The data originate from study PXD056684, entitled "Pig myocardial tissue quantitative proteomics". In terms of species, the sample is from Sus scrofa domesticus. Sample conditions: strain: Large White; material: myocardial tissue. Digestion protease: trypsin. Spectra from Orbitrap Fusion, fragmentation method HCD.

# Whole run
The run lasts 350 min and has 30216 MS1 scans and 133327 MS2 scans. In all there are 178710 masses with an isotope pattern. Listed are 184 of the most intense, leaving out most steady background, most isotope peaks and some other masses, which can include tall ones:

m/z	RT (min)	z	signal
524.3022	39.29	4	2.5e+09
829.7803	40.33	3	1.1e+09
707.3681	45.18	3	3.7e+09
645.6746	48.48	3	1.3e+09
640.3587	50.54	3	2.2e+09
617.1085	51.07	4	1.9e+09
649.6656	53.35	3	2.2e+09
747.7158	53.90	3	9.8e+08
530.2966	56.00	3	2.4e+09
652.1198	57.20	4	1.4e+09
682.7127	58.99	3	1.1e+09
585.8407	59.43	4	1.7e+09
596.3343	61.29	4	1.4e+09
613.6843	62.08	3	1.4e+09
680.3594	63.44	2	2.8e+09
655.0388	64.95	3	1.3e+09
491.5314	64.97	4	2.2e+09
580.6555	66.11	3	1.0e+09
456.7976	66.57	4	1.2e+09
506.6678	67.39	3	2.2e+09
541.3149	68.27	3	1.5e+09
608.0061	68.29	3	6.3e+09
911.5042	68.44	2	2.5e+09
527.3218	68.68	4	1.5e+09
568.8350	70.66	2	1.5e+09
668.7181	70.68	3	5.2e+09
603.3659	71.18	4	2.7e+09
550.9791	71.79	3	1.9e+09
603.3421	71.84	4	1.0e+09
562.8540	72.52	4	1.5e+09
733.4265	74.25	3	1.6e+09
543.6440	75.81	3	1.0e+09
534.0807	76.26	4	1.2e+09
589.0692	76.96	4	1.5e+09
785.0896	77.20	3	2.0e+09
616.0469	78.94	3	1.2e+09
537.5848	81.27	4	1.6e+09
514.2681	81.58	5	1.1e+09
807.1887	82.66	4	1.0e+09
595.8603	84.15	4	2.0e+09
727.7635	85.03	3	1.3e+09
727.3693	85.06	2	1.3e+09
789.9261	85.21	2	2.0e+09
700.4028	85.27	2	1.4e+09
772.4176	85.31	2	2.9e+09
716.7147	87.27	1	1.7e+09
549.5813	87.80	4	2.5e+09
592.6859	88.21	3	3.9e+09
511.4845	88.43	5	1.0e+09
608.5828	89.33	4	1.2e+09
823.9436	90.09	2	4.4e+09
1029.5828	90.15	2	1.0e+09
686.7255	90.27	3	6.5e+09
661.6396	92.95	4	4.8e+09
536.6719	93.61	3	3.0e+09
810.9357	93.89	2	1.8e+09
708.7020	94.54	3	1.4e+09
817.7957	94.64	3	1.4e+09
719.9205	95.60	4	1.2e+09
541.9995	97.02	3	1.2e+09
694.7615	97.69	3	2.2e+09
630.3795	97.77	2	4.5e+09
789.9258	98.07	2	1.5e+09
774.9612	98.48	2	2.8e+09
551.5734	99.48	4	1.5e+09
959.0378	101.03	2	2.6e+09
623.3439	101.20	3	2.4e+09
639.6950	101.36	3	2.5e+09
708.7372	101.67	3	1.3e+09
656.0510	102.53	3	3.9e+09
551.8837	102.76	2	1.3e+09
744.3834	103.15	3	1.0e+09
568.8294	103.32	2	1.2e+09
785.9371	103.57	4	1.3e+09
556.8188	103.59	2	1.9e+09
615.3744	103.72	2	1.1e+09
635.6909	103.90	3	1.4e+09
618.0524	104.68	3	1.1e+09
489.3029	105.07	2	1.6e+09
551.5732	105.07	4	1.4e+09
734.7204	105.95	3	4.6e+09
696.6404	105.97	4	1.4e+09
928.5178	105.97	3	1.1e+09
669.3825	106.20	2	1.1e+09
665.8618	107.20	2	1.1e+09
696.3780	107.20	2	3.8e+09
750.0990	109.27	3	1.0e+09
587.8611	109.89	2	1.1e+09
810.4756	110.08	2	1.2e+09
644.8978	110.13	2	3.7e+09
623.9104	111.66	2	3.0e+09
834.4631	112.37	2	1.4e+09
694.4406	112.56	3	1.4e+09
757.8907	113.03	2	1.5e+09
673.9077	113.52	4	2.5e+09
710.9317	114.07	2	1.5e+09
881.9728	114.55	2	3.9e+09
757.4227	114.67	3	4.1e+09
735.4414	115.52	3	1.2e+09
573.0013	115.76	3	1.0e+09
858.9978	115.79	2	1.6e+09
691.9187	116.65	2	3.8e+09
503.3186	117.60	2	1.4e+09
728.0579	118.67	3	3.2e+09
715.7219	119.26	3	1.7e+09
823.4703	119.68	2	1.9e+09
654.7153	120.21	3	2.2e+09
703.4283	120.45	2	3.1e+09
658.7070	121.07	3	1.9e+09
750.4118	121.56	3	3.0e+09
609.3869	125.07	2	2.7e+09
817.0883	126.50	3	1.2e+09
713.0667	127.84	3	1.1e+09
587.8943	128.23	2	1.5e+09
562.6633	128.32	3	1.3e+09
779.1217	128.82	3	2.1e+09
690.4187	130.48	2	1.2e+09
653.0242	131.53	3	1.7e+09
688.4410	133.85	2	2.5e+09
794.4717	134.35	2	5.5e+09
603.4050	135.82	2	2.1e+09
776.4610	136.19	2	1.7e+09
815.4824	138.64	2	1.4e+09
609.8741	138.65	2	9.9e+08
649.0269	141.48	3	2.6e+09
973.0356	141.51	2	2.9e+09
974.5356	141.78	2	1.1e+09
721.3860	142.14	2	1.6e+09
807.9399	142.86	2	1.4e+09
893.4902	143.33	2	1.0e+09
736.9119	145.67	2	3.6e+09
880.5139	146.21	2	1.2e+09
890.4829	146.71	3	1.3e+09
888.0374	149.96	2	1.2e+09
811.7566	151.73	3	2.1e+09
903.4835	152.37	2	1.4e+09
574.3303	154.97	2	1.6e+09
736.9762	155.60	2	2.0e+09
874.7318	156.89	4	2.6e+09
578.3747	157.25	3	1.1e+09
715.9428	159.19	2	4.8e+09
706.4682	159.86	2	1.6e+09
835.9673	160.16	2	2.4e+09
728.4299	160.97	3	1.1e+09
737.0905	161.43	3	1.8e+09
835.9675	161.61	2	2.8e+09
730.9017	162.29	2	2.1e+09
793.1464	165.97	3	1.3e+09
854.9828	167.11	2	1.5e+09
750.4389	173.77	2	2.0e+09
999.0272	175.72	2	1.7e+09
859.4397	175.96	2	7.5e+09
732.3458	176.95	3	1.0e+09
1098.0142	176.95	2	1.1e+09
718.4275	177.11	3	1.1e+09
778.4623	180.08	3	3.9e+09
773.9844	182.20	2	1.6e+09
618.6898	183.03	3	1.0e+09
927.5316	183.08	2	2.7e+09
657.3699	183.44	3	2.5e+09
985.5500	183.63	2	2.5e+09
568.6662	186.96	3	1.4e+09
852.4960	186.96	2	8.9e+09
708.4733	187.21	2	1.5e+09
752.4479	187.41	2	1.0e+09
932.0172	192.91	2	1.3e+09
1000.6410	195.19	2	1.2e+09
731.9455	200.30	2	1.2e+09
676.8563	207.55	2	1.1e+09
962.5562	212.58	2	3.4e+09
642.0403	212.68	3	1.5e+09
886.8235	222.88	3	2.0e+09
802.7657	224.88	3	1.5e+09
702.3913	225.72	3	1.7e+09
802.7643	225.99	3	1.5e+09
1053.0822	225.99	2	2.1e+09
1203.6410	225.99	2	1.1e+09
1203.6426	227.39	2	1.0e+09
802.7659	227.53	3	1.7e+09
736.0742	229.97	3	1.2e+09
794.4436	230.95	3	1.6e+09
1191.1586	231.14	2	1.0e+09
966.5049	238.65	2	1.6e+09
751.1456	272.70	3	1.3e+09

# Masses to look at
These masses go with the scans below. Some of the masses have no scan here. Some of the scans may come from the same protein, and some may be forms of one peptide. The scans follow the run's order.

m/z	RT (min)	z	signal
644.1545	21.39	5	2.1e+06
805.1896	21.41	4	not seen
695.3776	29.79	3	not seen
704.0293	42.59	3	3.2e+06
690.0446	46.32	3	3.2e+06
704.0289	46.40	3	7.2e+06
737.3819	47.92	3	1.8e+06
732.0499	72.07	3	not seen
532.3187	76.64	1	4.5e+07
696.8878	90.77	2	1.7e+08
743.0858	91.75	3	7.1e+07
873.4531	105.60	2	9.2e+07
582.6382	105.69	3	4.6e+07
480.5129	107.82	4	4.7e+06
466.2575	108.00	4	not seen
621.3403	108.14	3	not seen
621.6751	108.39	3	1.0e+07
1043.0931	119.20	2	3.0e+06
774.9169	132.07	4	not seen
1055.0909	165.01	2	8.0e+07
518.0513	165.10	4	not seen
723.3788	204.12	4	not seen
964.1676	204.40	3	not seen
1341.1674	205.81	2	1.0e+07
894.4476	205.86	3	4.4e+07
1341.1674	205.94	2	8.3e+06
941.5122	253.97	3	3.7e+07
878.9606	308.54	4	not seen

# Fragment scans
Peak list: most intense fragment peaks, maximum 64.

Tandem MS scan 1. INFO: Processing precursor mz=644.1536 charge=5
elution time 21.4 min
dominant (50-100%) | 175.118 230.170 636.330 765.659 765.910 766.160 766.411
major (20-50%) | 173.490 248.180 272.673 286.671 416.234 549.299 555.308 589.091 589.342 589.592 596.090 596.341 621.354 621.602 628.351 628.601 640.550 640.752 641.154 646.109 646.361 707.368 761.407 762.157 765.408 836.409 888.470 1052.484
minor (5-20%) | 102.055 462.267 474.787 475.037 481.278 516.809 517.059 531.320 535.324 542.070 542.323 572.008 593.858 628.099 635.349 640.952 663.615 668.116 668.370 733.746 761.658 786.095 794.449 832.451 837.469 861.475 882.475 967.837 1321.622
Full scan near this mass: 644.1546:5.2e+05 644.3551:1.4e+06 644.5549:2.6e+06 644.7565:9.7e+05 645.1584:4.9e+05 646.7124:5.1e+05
Labelled peaks: y1 (175.118), y4 (462.267), y5 (549.299), y6 (636.330), y7 (707.368), y8 (836.409), y10 (1052.484), y13 (1321.622), y15^2 (888.470), y22^3 (882.475), b2 (416.234), b3^2 (286.671), b10^3 (481.278), b17^3 (794.449), b18^3 (837.469), b3-NH3 (555.308), precursor-H2O^5 (640.550), precursor-NH3^5 (640.752), immonium E (102.055), whole tag (230.170), precursor-NH3^5 isotope (640.952), precursor-NH3^5 2nd isotope (641.154)
Proposed peptide: [+229.1629]-ADRPATGEGK[+229.1629]PK[+229.1629]PATSEEASSTSVR
Chance of being right: 0.90
From: MICOS complex subunit MIC60 (A0A8D1CJT5)

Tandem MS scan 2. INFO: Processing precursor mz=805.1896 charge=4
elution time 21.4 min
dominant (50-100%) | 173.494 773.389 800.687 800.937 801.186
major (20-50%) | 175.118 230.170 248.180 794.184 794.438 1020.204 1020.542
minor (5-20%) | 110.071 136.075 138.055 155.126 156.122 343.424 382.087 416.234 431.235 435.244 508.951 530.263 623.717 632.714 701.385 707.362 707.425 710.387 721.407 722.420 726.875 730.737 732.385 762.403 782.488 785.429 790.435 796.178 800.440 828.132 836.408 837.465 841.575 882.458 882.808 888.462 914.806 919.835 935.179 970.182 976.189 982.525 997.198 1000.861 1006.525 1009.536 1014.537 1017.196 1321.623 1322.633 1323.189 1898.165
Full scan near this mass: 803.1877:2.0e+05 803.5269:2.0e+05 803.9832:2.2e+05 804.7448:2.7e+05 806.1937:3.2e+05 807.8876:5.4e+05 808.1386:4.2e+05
Labelled peaks: y1 (175.118), y7 (707.362), y8 (836.408), y13 (1321.623), y15^2 (888.462), y17^3 (730.737), y22^2 (1323.189), y22^3 (882.458), b2 (416.234), b10^2 (721.407), b12^3 (632.714), b15^3 (722.420), b17^3 (794.438), b18^3 (837.465), b8-H2O (1009.536), precursor-H2O^4 (800.440), precursor-NH3^4 (800.687), whole tag (230.170), precursor-NH3^4 isotope (800.937), precursor-NH3^4 2nd isotope (801.186), y13 isotope (1322.633)
Proposed peptide: [+229.1629]-ADRPATGEGK[+229.1629]PK[+229.1629]PATSEEASSTSVR picked at isotope +1
Chance of being right: 0.80
From: MICOS complex subunit MIC60 (A0A8D1CJT5), if the peptide is right

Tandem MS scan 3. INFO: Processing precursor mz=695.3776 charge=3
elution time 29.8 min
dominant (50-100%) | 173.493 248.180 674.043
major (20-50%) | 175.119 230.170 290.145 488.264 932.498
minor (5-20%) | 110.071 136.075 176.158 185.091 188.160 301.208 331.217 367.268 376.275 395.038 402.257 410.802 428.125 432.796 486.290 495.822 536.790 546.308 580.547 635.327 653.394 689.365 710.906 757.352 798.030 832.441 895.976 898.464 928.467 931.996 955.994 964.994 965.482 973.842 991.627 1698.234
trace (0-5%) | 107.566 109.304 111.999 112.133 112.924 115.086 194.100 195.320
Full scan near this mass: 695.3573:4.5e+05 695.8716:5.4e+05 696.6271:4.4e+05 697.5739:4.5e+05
Labelled peaks: y1 (376.275), y2^2 (367.268), y5^2 (495.822), y8^2 (653.394), y9^2 (710.906), b1 (331.217), b2 (402.257), precursor-CH4SO^3 (674.043), precursor-H2O^3 (689.365), whole tag (230.170)
Proposed peptide: [+229.1629]-TAM[+15.9949]DDSEVAGEK[+229.1629]K[+229.1629]
Chance of being right: 0.90
From: MICOS complex subunit MIC60 (A0A8D1CJT5)

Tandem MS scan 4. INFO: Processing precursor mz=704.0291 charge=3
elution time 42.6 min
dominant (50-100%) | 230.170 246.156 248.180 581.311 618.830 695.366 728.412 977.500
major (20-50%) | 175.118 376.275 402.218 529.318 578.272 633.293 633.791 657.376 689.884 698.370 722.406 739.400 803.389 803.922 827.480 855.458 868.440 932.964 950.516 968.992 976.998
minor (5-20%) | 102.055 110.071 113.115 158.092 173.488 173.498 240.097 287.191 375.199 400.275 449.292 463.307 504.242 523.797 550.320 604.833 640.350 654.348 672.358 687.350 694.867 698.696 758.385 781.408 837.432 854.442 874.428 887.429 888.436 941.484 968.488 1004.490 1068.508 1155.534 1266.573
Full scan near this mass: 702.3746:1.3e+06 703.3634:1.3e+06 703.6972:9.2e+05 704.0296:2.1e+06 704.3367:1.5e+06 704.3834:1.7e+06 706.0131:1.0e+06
Labelled peaks: y1 (175.118), y2 (246.156), y3 (375.199), y4 (504.242), y7 (803.389), y8 (874.428), y9 (1068.508), y10 (1155.534), y10^2 (578.272), b1 (287.191), b2 (400.275), b3 (529.318), b4 (657.376), b5 (728.412), b6 (827.480), b9^2 (618.830), b10^2 (654.348), b12^2 (739.400), b13^2 (803.922), b14^2 (868.440), b15^2 (932.964), b16^2 (968.488), y1-NH3 (158.092), y11-NH3 (1266.573), y11-NH3^2 (633.791), b4-NH3 (640.350), b11-NH3^2 (695.366), immonium E (102.055), immonium H (110.071), whole tag (230.170), b16^2 isotope (968.992)
Proposed peptide: [+229.1629]-GIEQAVQSH[+57.0215]AVAEEEAR
Chance of being right: 0.90
From: MICOS complex subunit MIC60 (A0A8D1CJT5)

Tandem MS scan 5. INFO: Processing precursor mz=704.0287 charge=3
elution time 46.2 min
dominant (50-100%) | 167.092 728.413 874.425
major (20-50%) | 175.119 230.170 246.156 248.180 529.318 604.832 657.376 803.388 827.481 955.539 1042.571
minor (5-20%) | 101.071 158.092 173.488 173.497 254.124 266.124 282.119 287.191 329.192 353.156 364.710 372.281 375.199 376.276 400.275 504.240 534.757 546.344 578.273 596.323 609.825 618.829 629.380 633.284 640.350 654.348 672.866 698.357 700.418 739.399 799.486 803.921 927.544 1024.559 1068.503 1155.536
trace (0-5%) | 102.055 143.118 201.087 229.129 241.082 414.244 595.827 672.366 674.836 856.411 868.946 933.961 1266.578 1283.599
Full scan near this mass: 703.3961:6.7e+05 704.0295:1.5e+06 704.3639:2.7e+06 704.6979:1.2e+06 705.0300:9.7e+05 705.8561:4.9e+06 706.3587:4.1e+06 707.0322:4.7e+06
The same precursor as scan 4, but 4 min later. The peaks in common include scan 4's y2, y3, y4, y7, y8, y9, y10 and y10^2.
Labelled peaks: y1 (175.119), y2 (246.156), y3 (375.199), y4 (504.240), y5 (633.284), y7 (803.388), y8 (874.425), y9 (1068.503), y9^2 (534.757), y10 (1155.536), y10^2 (578.273), y11 (1283.599), b1 (287.191), b2 (400.275), b3 (529.318), b4 (657.376), b5 (728.413), b6 (827.481), b7 (955.539), b8 (1042.571), b9^2 (618.829), b10^2 (654.348), b12^2 (739.399), b13^2 (803.921), y1-NH3 (158.092), y2-NH3 (229.129), y8-H2O (856.411), y11-NH3 (1266.578), b4-NH3 (640.350), b8-H2O (1024.559), b9-H2O^2 (609.825), a2 (372.281), a4 (629.380), a5 (700.418), a6 (799.486), a7 (927.544), precursor-NH3^3 (698.357), internal AE (201.087), internal SH[+57.0215]-CO (254.124), internal H[+57.0215]A (266.124), internal SH[+57.0215] (282.119), internal SH[+57.0215]A (353.156), immonium Q (101.071), immonium E (102.055), whole tag (230.170)
Proposed peptide: [+229.1629]-GIEQAVQSH[+57.0215]AVAEEEAR
Chance of being right: 0.90
From: MICOS complex subunit MIC60 (A0A8D1CJT5)

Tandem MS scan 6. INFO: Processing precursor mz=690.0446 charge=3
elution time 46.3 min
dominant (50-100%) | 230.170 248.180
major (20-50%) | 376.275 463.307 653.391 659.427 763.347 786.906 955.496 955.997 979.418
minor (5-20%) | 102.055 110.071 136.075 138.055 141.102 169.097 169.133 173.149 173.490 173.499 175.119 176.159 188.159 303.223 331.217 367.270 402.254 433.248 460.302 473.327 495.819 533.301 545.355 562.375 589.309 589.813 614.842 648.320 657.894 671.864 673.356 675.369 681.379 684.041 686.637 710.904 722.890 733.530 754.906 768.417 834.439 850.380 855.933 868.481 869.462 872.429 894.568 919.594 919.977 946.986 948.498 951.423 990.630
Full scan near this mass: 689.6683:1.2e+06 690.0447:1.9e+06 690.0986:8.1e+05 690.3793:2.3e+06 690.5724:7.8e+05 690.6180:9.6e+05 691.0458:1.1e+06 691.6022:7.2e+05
Against scan 3, this peptide measures about 16.00 Da lighter. Recurring here: that scan's b1, b2, y1, y2^2, y5^2, y8^2 and y9^2.
Labelled peaks: y1 (376.275), y2 (733.530), y2^2 (367.270), y4 (919.594), y4^2 (460.302), y5 (990.630), y5^2 (495.819), y6^2 (545.355), y8^2 (653.391), y9^2 (710.904), y10^2 (768.417), y12^2 (869.462), b1 (331.217), b2 (402.254), b4 (648.320), b5 (763.347), b6 (850.380), b7 (979.418), a1 (303.223), a7 (951.423), precursor-H2O^3 (684.041), immonium E (102.055), whole tag (230.170)
Proposed peptide: [+229.1629]-TAMDDSEVAGEK[+229.1629]K[+229.1629]
Chance of being right: 0.99
From: MICOS complex subunit MIC60 (A0A8D1CJT5)

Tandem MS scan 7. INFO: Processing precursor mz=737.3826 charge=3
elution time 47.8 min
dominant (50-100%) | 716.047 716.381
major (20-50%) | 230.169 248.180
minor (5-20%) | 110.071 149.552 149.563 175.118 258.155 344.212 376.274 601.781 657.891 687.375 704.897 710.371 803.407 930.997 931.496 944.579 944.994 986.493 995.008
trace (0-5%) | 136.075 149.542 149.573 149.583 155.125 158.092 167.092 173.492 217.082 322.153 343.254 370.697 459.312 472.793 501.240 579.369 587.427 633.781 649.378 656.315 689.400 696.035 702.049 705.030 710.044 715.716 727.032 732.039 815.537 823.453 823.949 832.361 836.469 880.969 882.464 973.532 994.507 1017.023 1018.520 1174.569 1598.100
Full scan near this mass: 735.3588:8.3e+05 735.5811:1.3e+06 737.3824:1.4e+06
Labelled peaks: y1 (175.118), y2 (322.153), y10^2 (633.781), b1 (587.427), b3 (815.537), b4 (944.579), b4^2 (472.793), b7^2 (657.891), b10^2 (823.453), b12^2 (944.994), b13^2 (1018.520), y1-NH3 (158.092), y2-CH4SO (258.155), y4-CH4SO (501.240), y7-CH4SO (832.361), y10-CH4SO^2 (601.781), b7-NH3^2 (649.378), precursor-CH4SO^3 (716.047), whole tag (230.169), precursor-CH4SO^3 isotope (716.381), b10^2 isotope (823.949)
Proposed peptide: [+229.1629]-K[+229.1629]VEEVRDAMENEM[+15.9949]R
Chance of being right: 0.90
From: MICOS complex subunit MIC60 (A0A8D1CJT5)

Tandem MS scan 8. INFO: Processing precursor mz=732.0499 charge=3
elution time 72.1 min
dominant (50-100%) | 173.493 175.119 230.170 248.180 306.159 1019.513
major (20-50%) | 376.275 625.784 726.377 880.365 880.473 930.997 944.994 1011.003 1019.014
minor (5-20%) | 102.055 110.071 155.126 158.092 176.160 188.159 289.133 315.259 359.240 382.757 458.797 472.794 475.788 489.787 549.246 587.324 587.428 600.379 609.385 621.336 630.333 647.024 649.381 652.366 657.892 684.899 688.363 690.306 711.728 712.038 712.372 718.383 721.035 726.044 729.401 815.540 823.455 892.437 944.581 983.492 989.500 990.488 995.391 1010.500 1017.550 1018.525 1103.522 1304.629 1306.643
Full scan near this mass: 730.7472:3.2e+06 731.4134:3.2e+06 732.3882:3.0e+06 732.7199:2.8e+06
Compared with scan 7, this peptide measures about 16.00 Da lighter. Recurring here: scan 7's b1, b3, b4, b4^2, b7^2, b10^2, b12^2 and y1. Shifted by that mass, divided by the ion's charge: that scan's y2 to 306.159, y10^2 to 625.784.
Labelled peaks: y1 (175.119), y2 (306.159), y4 (549.246), y7 (880.365), y8 (995.391), y10^2 (625.784), y11^2 (690.306), b1 (587.428), b3 (815.540), b4 (944.581), b4^2 (472.794), b6^2 (600.379), b7^2 (657.892), b10^2 (823.455), b11^2 (880.473), b12^2 (944.994), y1-NH3 (158.092), y2-NH3 (289.133), b7-NH3^2 (649.381), b8-NH3^2 (684.899), precursor-H2O^3 (726.044), precursor-NH3^3 (726.377), immonium E (102.055), whole tag (230.170)
Proposed peptide: [+229.1629]-K[+229.1629]VEEVRDAMENEMR
Chance of being right: 0.99
From: MICOS complex subunit MIC60 (A0A8D1CJT5)

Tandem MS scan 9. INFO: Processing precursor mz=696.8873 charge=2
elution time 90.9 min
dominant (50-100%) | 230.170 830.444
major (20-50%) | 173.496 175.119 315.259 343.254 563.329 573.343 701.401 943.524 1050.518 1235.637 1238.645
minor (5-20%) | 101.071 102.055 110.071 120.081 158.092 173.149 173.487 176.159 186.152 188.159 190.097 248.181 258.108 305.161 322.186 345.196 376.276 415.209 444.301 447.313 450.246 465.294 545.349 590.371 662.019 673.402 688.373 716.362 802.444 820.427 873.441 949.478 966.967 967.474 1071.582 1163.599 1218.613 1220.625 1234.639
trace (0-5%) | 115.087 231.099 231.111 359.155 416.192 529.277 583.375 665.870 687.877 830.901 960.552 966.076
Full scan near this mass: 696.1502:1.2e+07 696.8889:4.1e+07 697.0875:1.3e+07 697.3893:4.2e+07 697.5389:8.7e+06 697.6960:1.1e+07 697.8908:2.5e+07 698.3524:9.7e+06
Labelled peaks: y1 (175.119), y2 (322.186), y3 (450.246), y4 (563.329), y6 (820.427), y7 (949.478), y8 (1050.518), b1 (343.254), b2 (444.301), b3 (573.343), b4 (701.401), b5 (830.444), b6 (943.524), b7 (1071.582), y1-NH3 (158.092), y2-NH3 (305.161), a1 (315.259), a3 (545.349), a4 (673.402), a5 (802.444), precursor-H2O^2 (687.877), precursor-NH3^2 (688.373), internal TE (231.099), internal EQ (258.108), internal TEQ (359.155), immonium Q (101.071), immonium E (102.055), immonium F (120.081), whole tag (230.170)
Proposed peptide: [+229.1629]-LTEQELQFR
Chance of being right: 0.99
From: MICOS complex subunit MIC60 (A0A8D1CJT5)

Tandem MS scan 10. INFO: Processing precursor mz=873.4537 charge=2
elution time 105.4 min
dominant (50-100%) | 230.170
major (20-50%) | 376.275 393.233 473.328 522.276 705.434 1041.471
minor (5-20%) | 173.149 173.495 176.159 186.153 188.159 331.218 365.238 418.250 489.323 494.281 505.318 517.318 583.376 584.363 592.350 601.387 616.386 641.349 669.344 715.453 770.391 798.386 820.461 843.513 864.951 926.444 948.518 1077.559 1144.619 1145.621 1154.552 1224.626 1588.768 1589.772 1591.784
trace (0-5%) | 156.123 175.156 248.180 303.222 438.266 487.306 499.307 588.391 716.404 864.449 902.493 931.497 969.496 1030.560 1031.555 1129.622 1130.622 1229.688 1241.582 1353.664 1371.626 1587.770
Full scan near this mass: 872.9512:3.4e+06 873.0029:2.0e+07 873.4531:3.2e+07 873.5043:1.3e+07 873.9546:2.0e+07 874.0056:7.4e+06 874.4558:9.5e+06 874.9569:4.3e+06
Labelled peaks: y1 (376.275), y2 (505.318), y3 (592.350), y4 (705.434), y5 (820.461), y6 (948.518), y7 (1077.559), y8 (1224.626), y9 (1353.664), b1 (393.233), b2 (522.276), b3 (669.344), b4 (798.386), b5 (926.444), b6 (1041.471), b7 (1154.552), b8 (1241.582), y2-H2O (487.306), y6-NH3 (931.497), a1 (365.238), a2 (494.281), a3 (641.349), a4 (770.391), precursor-H2O^2 (864.449), whole tag (230.170), precursor-H2O^2 isotope (864.951)
Proposed peptide: [+229.1629]-YEFEQDLSEK[+229.1629]
Chance of being right: 0.99
From: MICOS complex subunit MIC60 (A0A8D1CJT5)
Looks chimeric with: [+229.1629]-TSVVVQWDQPK[+229.1629]/2 at m/z 873.00, with b2 (418.250), y2 (473.328), b3 (517.318), y3 (601.387), b4 (616.386), b5 (715.453), b6 (843.513), y5 (902.493), y7 (1129.622), b8 (1144.619)

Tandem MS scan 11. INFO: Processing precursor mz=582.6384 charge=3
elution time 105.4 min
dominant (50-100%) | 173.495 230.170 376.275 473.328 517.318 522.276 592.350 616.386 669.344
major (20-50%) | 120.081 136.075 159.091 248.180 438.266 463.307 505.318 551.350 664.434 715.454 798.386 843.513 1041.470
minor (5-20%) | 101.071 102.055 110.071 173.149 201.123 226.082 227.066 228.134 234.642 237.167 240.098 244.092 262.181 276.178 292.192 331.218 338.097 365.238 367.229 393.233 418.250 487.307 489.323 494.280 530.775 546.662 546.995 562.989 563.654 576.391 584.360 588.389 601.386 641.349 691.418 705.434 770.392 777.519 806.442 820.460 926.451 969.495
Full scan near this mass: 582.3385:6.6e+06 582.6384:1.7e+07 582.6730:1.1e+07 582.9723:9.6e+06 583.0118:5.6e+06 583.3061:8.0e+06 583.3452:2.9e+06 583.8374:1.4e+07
The same neutral mass as scan 10, at another charge and at about the same time. Shared peaks include that scan's b4, b5, b6, y1, y2, y3, y4 and y5.
Labelled peaks: y1 (376.275), y2 (505.318), y3 (592.350), y4 (705.434), y5 (820.460), b1 (393.233), b2 (522.276), b3 (669.344), b4 (798.386), b5 (926.451), b6 (1041.470), y2-H2O (487.307), y7-NH3^2 (530.775), a1 (365.238), a2 (494.280), a3 (641.349), a4 (770.392), immonium Q (101.071), immonium E (102.055), immonium F (120.081), immonium Y (136.075), whole tag (230.170)
Proposed peptide: [+229.1629]-YEFEQDLSEK[+229.1629]
Chance of being right: 0.99
From: MICOS complex subunit MIC60 (A0A8D1CJT5)
Looks chimeric with: [+229.1629]-HALIIYDDLSK[+229.1629]/3 at m/z 582.68, with b2 (438.266), y2 (463.307), b3 (551.350), y3 (576.391), b4 (664.434), y4 (691.418), b5 (777.519), y5 (806.442)

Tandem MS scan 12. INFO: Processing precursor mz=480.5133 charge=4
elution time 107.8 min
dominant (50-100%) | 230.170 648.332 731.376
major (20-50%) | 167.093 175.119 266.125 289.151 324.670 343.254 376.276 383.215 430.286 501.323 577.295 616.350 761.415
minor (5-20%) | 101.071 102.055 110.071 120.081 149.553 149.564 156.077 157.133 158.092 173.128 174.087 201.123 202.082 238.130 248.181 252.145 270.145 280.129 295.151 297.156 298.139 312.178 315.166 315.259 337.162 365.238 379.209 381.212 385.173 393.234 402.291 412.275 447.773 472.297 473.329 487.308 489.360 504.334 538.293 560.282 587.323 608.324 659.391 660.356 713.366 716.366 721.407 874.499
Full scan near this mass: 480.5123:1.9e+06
Labelled peaks: y1 (175.119), y2 (312.178), y3 (383.215), y4 (577.295), y4^2 (289.151), y5 (648.332), y5^2 (324.670), y6 (761.415), y6^2 (381.212), y7 (874.499), y9^2 (538.293), b1 (343.254), b2 (430.286), b3 (501.323), b4 (616.350), b5 (731.376), y1-NH3 (158.092), y2-NH3 (295.151), b2-H2O (412.275), b5-H2O (713.366), a1 (315.259), a2 (402.291), a3 (473.329), internal SL-CO (173.128), internal NS-CO (174.087), internal SL (201.123), internal NS (202.082), internal AH[+57.0215]-CO (238.130), internal AH[+57.0215] (266.125), internal LNS-H2O (297.156), internal LNS (315.166), internal AH[+57.0215]A (337.162), internal IAH[+57.0215] (379.209), immonium H (110.071), whole tag (230.170)
Proposed peptide: [+229.1629]-LSADDLNSLIAH[+57.0215]AHR
Chance of being right: 0.90
From: MICOS complex subunit MIC60 (A0A8D1CJT5)

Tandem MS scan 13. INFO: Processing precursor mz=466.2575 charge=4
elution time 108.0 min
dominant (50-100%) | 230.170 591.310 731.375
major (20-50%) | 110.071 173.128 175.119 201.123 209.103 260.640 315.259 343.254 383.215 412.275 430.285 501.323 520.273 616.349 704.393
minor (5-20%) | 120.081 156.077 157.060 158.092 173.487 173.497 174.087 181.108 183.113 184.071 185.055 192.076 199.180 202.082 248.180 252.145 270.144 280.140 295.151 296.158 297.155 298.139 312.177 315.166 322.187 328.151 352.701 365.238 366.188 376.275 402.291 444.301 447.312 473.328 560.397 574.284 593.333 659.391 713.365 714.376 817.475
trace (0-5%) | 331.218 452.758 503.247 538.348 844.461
Compared with scan 12, this peptide measures about 57.02 Da lighter. Shared peaks include scan 12's b1, b2, b3, b4, b5, y1, y2 and y3. Shifted by that mass, divided by the ion's charge: scan 12's y4 to 520.273, y4^2 to 260.640, y5 to 591.310, y5^2 to 296.158, y6 to 704.393.
Labelled peaks: y1 (175.119), y2 (312.177), y3 (383.215), y4 (520.273), y4^2 (260.640), y5 (591.310), y5^2 (296.158), y6 (704.393), y6^2 (352.701), y7 (817.475), y8^2 (452.758), b1 (343.254), b2 (430.285), b3 (501.323), b4 (616.349), b5 (731.375), b6 (844.461), y1-NH3 (158.092), y2-NH3 (295.151), y3-NH3 (366.188), y4-NH3 (503.247), y5-NH3 (574.284), b2-H2O (412.275), b5-H2O (713.365), a1 (315.259), a2 (402.291), a3 (473.328), internal SL-CO (173.128), internal NS-CO (174.087), internal AH-CO (181.108), internal SL-H2O (183.113), internal NS-H2O (184.071), internal SL (201.123), internal NS (202.082), internal AH (209.103), internal AHA (280.140), internal LNS-H2O (297.155), internal LNS (315.166), internal IAH (322.187), immonium H (110.071), whole tag (230.170)
Proposed peptide: [+229.1629]-LSADDLNSLIAHAHR
Chance of being right: 0.99
From: MICOS complex subunit MIC60 (A0A8D1CJT5)

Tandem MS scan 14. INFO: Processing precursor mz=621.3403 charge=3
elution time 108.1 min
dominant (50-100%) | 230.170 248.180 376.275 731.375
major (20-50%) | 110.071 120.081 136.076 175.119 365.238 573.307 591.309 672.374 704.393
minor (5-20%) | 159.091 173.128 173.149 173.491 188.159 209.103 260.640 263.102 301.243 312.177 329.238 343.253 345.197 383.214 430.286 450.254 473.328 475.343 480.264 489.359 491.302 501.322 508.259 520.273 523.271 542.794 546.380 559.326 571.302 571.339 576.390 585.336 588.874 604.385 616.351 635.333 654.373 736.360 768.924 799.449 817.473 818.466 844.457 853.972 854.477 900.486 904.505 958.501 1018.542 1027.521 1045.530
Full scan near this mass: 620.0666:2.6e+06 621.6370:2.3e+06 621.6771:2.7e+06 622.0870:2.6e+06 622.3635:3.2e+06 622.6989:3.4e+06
The same neutral mass as scan 13, at another charge and at about the same time. Shared peaks include that scan's y1, y2, y3, y4, y4^2, y5, y6 and y7.
Labelled peaks: y1 (175.119), y2 (312.177), y3 (383.214), y4 (520.273), y4^2 (260.640), y5 (591.309), y6 (704.393), y7 (817.473), y8 (904.505), y9 (1018.542), b1 (343.253), b2 (430.286), b3 (501.322), b4 (616.351), b5 (731.375), b6 (844.457), b7 (958.501), b8 (1045.530), b8-H2O (1027.521), a3 (473.328), immonium H (110.071), whole tag (230.170)
Proposed peptide: [+229.1629]-LSADDLNSLIAHAHR
Chance of being right: 0.99
From: MICOS complex subunit MIC60 (A0A8D1CJT5)

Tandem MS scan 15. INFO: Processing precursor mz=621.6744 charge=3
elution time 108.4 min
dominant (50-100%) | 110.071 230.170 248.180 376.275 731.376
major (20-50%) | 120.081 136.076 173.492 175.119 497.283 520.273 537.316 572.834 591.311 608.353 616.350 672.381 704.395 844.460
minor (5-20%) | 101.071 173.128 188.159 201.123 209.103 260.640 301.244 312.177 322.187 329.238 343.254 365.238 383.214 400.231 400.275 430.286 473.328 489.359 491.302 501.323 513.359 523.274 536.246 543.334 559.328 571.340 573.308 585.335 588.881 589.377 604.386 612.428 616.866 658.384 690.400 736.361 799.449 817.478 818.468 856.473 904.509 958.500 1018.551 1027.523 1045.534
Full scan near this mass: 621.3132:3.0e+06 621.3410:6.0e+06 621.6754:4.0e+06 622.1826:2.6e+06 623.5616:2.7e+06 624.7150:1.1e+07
Labelled peaks: y1 (175.119), y2 (312.177), y3 (383.214), y4 (520.273), y4^2 (260.640), y5 (591.311), y6 (704.395), y7 (817.478), y8 (904.509), y9 (1018.551), b1 (343.254), b2 (430.286), b3 (501.323), b4 (616.350), b5 (731.376), b6 (844.460), b7 (958.500), b8 (1045.534), b8-H2O (1027.523), a3 (473.328), internal IAH (322.187), immonium H (110.071), whole tag (230.170)
Proposed peptide: [+229.1629]-LSADDLNSLIAHAHR picked at isotope +1
Chance of being right: 0.99
From: MICOS complex subunit MIC60 (A0A8D1CJT5)

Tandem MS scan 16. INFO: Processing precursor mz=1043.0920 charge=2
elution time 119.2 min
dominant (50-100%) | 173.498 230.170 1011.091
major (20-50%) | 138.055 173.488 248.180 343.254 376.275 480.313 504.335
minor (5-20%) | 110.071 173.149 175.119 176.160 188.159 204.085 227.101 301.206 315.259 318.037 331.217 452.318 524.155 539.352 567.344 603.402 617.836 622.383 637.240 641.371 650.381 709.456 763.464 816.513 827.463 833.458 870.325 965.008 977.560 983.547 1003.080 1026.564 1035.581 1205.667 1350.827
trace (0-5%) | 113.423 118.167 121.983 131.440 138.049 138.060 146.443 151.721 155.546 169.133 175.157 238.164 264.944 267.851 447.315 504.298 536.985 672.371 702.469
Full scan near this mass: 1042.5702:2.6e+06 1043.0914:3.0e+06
Labelled peaks: y1 (376.275), y2 (504.335), y3 (603.402), y4 (702.469), y5 (816.513), b1 (343.254), b2 (480.313), b3 (567.344), b5 (827.463), b4-CH4SO (650.381), b5-CH4SO (763.464), b7-CH4SO (977.560), b9-CH4SO (1205.667), a1 (315.259), a2 (452.318), a3 (539.352), precursor-CH4SO^2 (1011.091), immonium H (110.071), whole tag (230.170)
Proposed peptide: [+229.1629]-LHSM[+15.9949]IVDLDNVVQK[+229.1629]
Chance of being right: 0.99
From: MICOS complex subunit MIC60 (A0A8D1CJT5)

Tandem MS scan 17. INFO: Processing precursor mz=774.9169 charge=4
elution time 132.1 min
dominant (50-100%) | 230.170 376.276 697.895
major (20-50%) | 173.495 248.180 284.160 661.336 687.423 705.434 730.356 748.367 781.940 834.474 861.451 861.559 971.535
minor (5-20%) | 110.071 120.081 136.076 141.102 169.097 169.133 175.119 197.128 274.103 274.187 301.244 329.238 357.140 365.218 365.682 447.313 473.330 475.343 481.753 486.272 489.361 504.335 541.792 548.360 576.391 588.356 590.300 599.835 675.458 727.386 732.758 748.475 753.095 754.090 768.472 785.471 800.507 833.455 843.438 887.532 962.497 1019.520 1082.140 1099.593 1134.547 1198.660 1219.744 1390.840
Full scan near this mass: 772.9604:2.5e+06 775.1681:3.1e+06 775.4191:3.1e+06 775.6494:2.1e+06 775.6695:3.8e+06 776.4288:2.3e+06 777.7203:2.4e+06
Labelled peaks: y1 (376.276), y2 (489.361), y3 (576.391), y4 (705.434), y5 (834.474), y6 (971.535), y6^2 (486.272), y7 (1099.593), y8 (1198.660), y8^2 (599.835), y10^2 (697.895), y12^2 (781.940), b4 (590.300), b5 (661.336), b6 (748.367), b7 (861.451), b8 (962.497), b9 (1019.520), b10 (1134.547), y4-H2O (687.423), y7-NH3^2 (541.792), b6-H2O (730.356), b7-H2O (843.438), a7 (833.455), internal PA-CO (141.102), internal PA (169.097), internal VP-CO (169.133), internal VP (197.128), internal TGD (274.103), internal SVP (284.160), internal VPAP (365.218), immonium H (110.071), whole tag (230.170)
Proposed peptide: [+229.1629]-GDTSASITGDTLSVPAPVVQHEESIK[+229.1629]
Chance of being right: 0.99
From: MICOS complex subunit MIC60 (A0A8D1CJT5)
Looks chimeric with: [+229.1629]-VSTAVLSITAK[+229.1629]/2 at m/z 774.49, with y2 (447.313), y3 (548.360), b4 (588.356), y5 (748.475), b6 (800.507), y6 (861.559), y10 (1219.744)

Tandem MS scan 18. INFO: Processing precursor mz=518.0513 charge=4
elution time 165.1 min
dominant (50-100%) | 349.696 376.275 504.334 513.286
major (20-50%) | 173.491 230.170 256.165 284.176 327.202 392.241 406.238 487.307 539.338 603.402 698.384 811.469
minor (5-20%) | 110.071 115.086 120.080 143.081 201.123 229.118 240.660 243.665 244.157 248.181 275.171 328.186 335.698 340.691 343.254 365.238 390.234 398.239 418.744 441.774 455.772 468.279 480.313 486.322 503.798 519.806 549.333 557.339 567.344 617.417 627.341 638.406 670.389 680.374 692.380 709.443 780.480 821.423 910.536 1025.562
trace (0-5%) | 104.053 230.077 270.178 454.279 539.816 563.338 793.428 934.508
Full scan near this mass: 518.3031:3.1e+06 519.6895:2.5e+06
Against scan 16, this peptide measures about 15.99 Da lighter. Shared peaks include scan 16's b1, b2, b3, y1, y2 and y3. Moved by the same mass: that scan's b5 to 811.469.
Labelled peaks: y1 (376.275), y2 (504.334), y3 (603.402), b1 (343.254), b2 (480.313), b2^2 (240.660), b3 (567.344), b3^2 (284.176), b4 (698.384), b4^2 (349.696), b5 (811.469), b5^2 (406.238), b6 (910.536), b6^2 (455.772), b7 (1025.562), b7^2 (513.286), b9^2 (627.341), y2-H2O (486.322), y2-NH3 (487.307), y2-NH3^2 (244.157), b3-H2O (549.333), b3-H2O^2 (275.171), b4-H2O (680.374), b4-H2O^2 (340.691), a4 (670.389), internal DL-CO (201.123), internal DL (229.118), internal DN (230.077), internal VVQ (327.202), internal IVD (328.186), immonium M (104.053), immonium H (110.071), whole tag (230.170)
Proposed peptide: [+229.1629]-LHSMIVDLDNVVQK[+229.1629]
Chance of being right: 0.99
From: MICOS complex subunit MIC60 (A0A8D1CJT5)

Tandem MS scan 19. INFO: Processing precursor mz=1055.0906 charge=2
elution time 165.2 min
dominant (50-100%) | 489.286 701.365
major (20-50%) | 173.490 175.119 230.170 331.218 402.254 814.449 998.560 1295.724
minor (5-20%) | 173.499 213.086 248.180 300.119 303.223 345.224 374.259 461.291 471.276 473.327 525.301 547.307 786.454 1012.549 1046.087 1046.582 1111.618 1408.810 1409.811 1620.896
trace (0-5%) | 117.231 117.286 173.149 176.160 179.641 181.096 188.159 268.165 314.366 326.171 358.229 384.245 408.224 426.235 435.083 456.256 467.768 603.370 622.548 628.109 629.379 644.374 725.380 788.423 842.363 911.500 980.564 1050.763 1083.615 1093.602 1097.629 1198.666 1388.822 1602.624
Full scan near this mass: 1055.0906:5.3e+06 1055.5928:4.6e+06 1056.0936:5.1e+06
Labelled peaks: y1 (175.119), y3 (345.224), y6 (644.374), y8 (788.423), y10 (998.560), y11 (1097.629), y12 (1198.666), y13 (1295.724), y14 (1408.810), y16 (1620.896), b1 (331.218), b2 (402.254), b3 (489.286), b5 (701.365), b6 (814.449), b7 (911.500), b8 (1012.549), b9 (1111.618), y4-H2O (456.256), b2-H2O (384.245), b3-H2O (471.276), b9-H2O (1093.602), a1 (303.223), a2 (374.259), a3 (461.291), a6 (786.454), precursor-H2O^2 (1046.087), precursor-NH3^2 (1046.582), internal PD (213.086), internal PLG (268.165), internal SPD (300.119), internal PDL (326.171), internal PLGSA (426.235), internal PLGSAV (525.301), whole tag (230.170), y14 isotope (1409.811)
Proposed peptide: [+229.1629]-TASPDLPTVPLGSAVEAVR
Chance of being right: 0.99
From: MICOS complex subunit MIC60 (A0A8D1CJT5)

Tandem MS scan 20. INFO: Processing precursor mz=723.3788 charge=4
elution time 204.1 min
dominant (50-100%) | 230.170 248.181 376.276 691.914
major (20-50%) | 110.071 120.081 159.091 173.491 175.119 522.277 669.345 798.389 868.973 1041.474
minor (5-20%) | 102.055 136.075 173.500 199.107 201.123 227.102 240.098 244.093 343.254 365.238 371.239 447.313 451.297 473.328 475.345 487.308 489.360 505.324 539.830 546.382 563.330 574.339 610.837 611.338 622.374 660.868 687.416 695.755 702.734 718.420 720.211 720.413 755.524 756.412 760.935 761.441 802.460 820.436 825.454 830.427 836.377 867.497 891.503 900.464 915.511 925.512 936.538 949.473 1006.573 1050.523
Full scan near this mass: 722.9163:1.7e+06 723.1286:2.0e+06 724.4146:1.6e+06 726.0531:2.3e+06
Relative to scan 11, this peptide measures about 1144.59 Da heavier. The peaks in common include scan 11's b2, b3, b4 and b6.
Labelled peaks: y1 (175.119), y4 (563.330), y6 (820.436), y7 (949.473), y8 (1050.523), y10^2 (760.935), y11^2 (825.454), y12^2 (868.973), y13^2 (925.512), b2 (522.277), b3 (669.345), b4 (798.389), b6 (1041.474), a1 (365.238), internal SEK[+229.1629] (574.339), immonium E (102.055), immonium F (120.081), immonium Y (136.075), whole tag (230.170), y10^2 isotope (761.441)
Proposed peptide: [+229.1629]-YEFEQDLSEK[+229.1629]LTEQELQFR
Chance of being right: 0.99
From: MICOS complex subunit MIC60 (A0A8D1CJT5)

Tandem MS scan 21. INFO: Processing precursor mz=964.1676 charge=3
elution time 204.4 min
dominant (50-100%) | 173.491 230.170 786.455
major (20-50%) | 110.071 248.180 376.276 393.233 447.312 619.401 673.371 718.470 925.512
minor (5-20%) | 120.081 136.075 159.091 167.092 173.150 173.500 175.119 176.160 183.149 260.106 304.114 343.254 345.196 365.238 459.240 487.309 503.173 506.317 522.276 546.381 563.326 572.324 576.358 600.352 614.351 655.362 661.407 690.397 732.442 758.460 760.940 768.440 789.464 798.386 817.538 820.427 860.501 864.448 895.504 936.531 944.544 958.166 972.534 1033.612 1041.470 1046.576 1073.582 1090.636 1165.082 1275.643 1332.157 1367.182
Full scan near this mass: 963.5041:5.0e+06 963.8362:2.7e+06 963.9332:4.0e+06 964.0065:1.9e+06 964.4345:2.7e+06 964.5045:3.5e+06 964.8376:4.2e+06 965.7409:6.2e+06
The same neutral mass as scan 20, at another charge and at about the same time. Recurring here: that scan's b2, b4, b6, y1, y4, y6, y10^2 and y13^2.
Labelled peaks: y1 (175.119), y4 (563.326), y6 (820.427), y10^2 (760.940), y13^2 (925.512), b1 (393.233), b2 (522.276), b4 (798.386), b6 (1041.470), b10^2 (864.448), a1 (365.238), precursor-H2O^3 (958.166), immonium F (120.081), immonium Y (136.075), whole tag (230.170)
Proposed peptide: [+229.1629]-YEFEQDLSEK[+229.1629]LTEQELQFR
Chance of being right: 0.99
From: MICOS complex subunit MIC60 (A0A8D1CJT5)
Looks chimeric with: [+229.1629]-DNLTLWTSDMQGDDS/2 at m/z 963.93, with b2 (459.240), b3 (572.324), b4 (673.371), b5 (786.455), b6 (972.534), b7 (1073.582), b9 (1275.643)

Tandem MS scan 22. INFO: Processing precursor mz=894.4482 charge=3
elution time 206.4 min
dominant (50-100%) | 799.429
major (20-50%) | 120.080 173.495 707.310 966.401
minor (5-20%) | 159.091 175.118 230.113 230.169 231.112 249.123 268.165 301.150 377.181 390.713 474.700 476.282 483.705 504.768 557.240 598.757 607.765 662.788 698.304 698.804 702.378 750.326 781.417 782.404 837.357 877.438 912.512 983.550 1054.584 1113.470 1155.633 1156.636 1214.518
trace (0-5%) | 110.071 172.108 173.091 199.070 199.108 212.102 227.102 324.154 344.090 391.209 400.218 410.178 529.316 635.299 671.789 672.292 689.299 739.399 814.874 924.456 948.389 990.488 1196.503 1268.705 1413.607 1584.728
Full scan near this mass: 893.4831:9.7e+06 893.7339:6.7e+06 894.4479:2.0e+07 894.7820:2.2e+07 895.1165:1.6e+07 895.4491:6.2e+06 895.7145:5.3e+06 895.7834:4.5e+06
Labelled peaks: y1 (175.118), y4 (476.282), y6 (702.378), y7 (799.429), y7^2 (400.218), y8 (912.512), y9 (983.550), y10 (1054.584), y11 (1155.633), b4 (635.299), b5 (750.326), b6 (837.357), b7 (966.401), b8 (1113.470), b9 (1214.518), b11 (1413.607), y7-H2O (781.417), y7-NH3 (782.404), y7-H2O^2 (391.209), b7-H2O (948.389), b9-H2O (1196.503), internal TA (173.091), internal PE-CO (199.108), internal TQ-H2O (212.102), internal PE (227.102), internal TQ (230.113), internal FT-H2O (231.112), internal FT (249.123), internal TQA (301.150), internal PPE (324.154), internal FTQ (377.181), immonium F (120.080), whole tag (230.169), y11 isotope (1156.636)
Proposed peptide: [+229.1629]-ASC[+57.0215]SDSEFTQALTAALPPESLTR
Chance of being right: 0.99
From: MICOS complex subunit MIC60 (A0A8D1CJT5)

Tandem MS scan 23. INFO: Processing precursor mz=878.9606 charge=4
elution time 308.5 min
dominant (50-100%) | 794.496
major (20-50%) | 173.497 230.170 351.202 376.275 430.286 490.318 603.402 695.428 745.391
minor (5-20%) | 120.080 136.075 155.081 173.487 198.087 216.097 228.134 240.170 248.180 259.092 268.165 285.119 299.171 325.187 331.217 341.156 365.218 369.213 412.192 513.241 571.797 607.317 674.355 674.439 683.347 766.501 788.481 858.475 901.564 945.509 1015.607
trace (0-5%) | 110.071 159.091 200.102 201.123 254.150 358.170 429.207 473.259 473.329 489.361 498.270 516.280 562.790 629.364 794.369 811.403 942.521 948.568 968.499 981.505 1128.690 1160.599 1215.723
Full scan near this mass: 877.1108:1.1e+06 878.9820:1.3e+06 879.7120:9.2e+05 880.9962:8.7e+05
Labelled peaks: y3 (341.156), y4 (412.192), y5 (513.241), y7 (683.347), y8 (811.403), y10 (981.505), b2 (430.286), b4 (674.355), b5 (745.391), b6 (858.475), b7 (945.509), b9 (1160.599), y4-NH3^2 (198.087), internal VAQ (299.171), internal TQQ (358.170), internal TQQA (429.207), immonium H (110.071), immonium Y (136.075), whole tag (230.170)
Proposed peptide: [+229.1629]-SLEDALSQSAYITQQAIVAQNAAVQAVTAHAN
Chance of being right: 0.90
From: MICOS complex subunit MIC60 (A0A8D1CJT5)

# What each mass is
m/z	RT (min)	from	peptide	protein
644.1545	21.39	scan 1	[+229.1629]-ADRPATGEGK[+229.1629]PK[+229.1629]PATSEEASSTSVR	MICOS complex subunit MIC60 (A0A8D1CJT5)
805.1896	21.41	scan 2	[+229.1629]-ADRPATGEGK[+229.1629]PK[+229.1629]PATSEEASSTSVR picked at isotope +1 (uncertain)	MICOS complex subunit MIC60 (A0A8D1CJT5), if the peptide is right
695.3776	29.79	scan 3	[+229.1629]-TAM[+15.9949]DDSEVAGEK[+229.1629]K[+229.1629]	MICOS complex subunit MIC60 (A0A8D1CJT5)
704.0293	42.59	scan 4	[+229.1629]-GIEQAVQSH[+57.0215]AVAEEEAR	MICOS complex subunit MIC60 (A0A8D1CJT5)
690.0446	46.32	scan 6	[+229.1629]-TAMDDSEVAGEK[+229.1629]K[+229.1629]	MICOS complex subunit MIC60 (A0A8D1CJT5)
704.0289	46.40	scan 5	[+229.1629]-GIEQAVQSH[+57.0215]AVAEEEAR	MICOS complex subunit MIC60 (A0A8D1CJT5)
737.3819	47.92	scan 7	[+229.1629]-K[+229.1629]VEEVRDAMENEM[+15.9949]R	MICOS complex subunit MIC60 (A0A8D1CJT5)
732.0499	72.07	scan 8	[+229.1629]-K[+229.1629]VEEVRDAMENEMR	MICOS complex subunit MIC60 (A0A8D1CJT5)
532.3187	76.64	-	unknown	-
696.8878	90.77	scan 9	[+229.1629]-LTEQELQFR	MICOS complex subunit MIC60 (A0A8D1CJT5)
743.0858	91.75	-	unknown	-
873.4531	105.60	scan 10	[+229.1629]-YEFEQDLSEK[+229.1629]	MICOS complex subunit MIC60 (A0A8D1CJT5)
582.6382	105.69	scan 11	[+229.1629]-YEFEQDLSEK[+229.1629]	MICOS complex subunit MIC60 (A0A8D1CJT5)
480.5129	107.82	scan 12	[+229.1629]-LSADDLNSLIAH[+57.0215]AHR	MICOS complex subunit MIC60 (A0A8D1CJT5)
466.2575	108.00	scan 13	[+229.1629]-LSADDLNSLIAHAHR	MICOS complex subunit MIC60 (A0A8D1CJT5)
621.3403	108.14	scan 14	[+229.1629]-LSADDLNSLIAHAHR	MICOS complex subunit MIC60 (A0A8D1CJT5)
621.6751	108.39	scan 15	[+229.1629]-LSADDLNSLIAHAHR picked at isotope +1	MICOS complex subunit MIC60 (A0A8D1CJT5)
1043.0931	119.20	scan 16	[+229.1629]-LHSM[+15.9949]IVDLDNVVQK[+229.1629]	MICOS complex subunit MIC60 (A0A8D1CJT5)
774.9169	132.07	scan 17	[+229.1629]-GDTSASITGDTLSVPAPVVQHEESIK[+229.1629]	MICOS complex subunit MIC60 (A0A8D1CJT5)
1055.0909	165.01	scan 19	[+229.1629]-TASPDLPTVPLGSAVEAVR	MICOS complex subunit MIC60 (A0A8D1CJT5)
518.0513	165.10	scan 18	[+229.1629]-LHSMIVDLDNVVQK[+229.1629]	MICOS complex subunit MIC60 (A0A8D1CJT5)
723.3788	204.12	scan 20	[+229.1629]-YEFEQDLSEK[+229.1629]LTEQELQFR	MICOS complex subunit MIC60 (A0A8D1CJT5)
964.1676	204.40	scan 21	[+229.1629]-YEFEQDLSEK[+229.1629]LTEQELQFR	MICOS complex subunit MIC60 (A0A8D1CJT5)
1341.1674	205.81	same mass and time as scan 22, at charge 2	[+229.1629]-ASC[+57.0215]SDSEFTQALTAALPPESLTR	MICOS complex subunit MIC60 (A0A8D1CJT5)
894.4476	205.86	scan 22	[+229.1629]-ASC[+57.0215]SDSEFTQALTAALPPESLTR	MICOS complex subunit MIC60 (A0A8D1CJT5)
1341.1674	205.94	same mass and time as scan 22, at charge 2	[+229.1629]-ASC[+57.0215]SDSEFTQALTAALPPESLTR	MICOS complex subunit MIC60 (A0A8D1CJT5)
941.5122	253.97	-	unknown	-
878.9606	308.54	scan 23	[+229.1629]-SLEDALSQSAYITQQAIVAQNAAVQAVTAHAN	MICOS complex subunit MIC60 (A0A8D1CJT5)

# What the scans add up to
- Scans 1, 3, 4, 5, 6, 7, 8, 9, 10, 11, 12, 13, 14, 15, 16, 17, 18, 19, 20, 21, 22 and 23: 13 peptides of MICOS complex subunit MIC60 (A0A8D1CJT5). These scans cover residues 133-183, 211-242, 246-258, 319-332, 379-393, 450-463, 490-508, 531-547 and 565-606 of its 741 residues. Scan 2 may belong here too.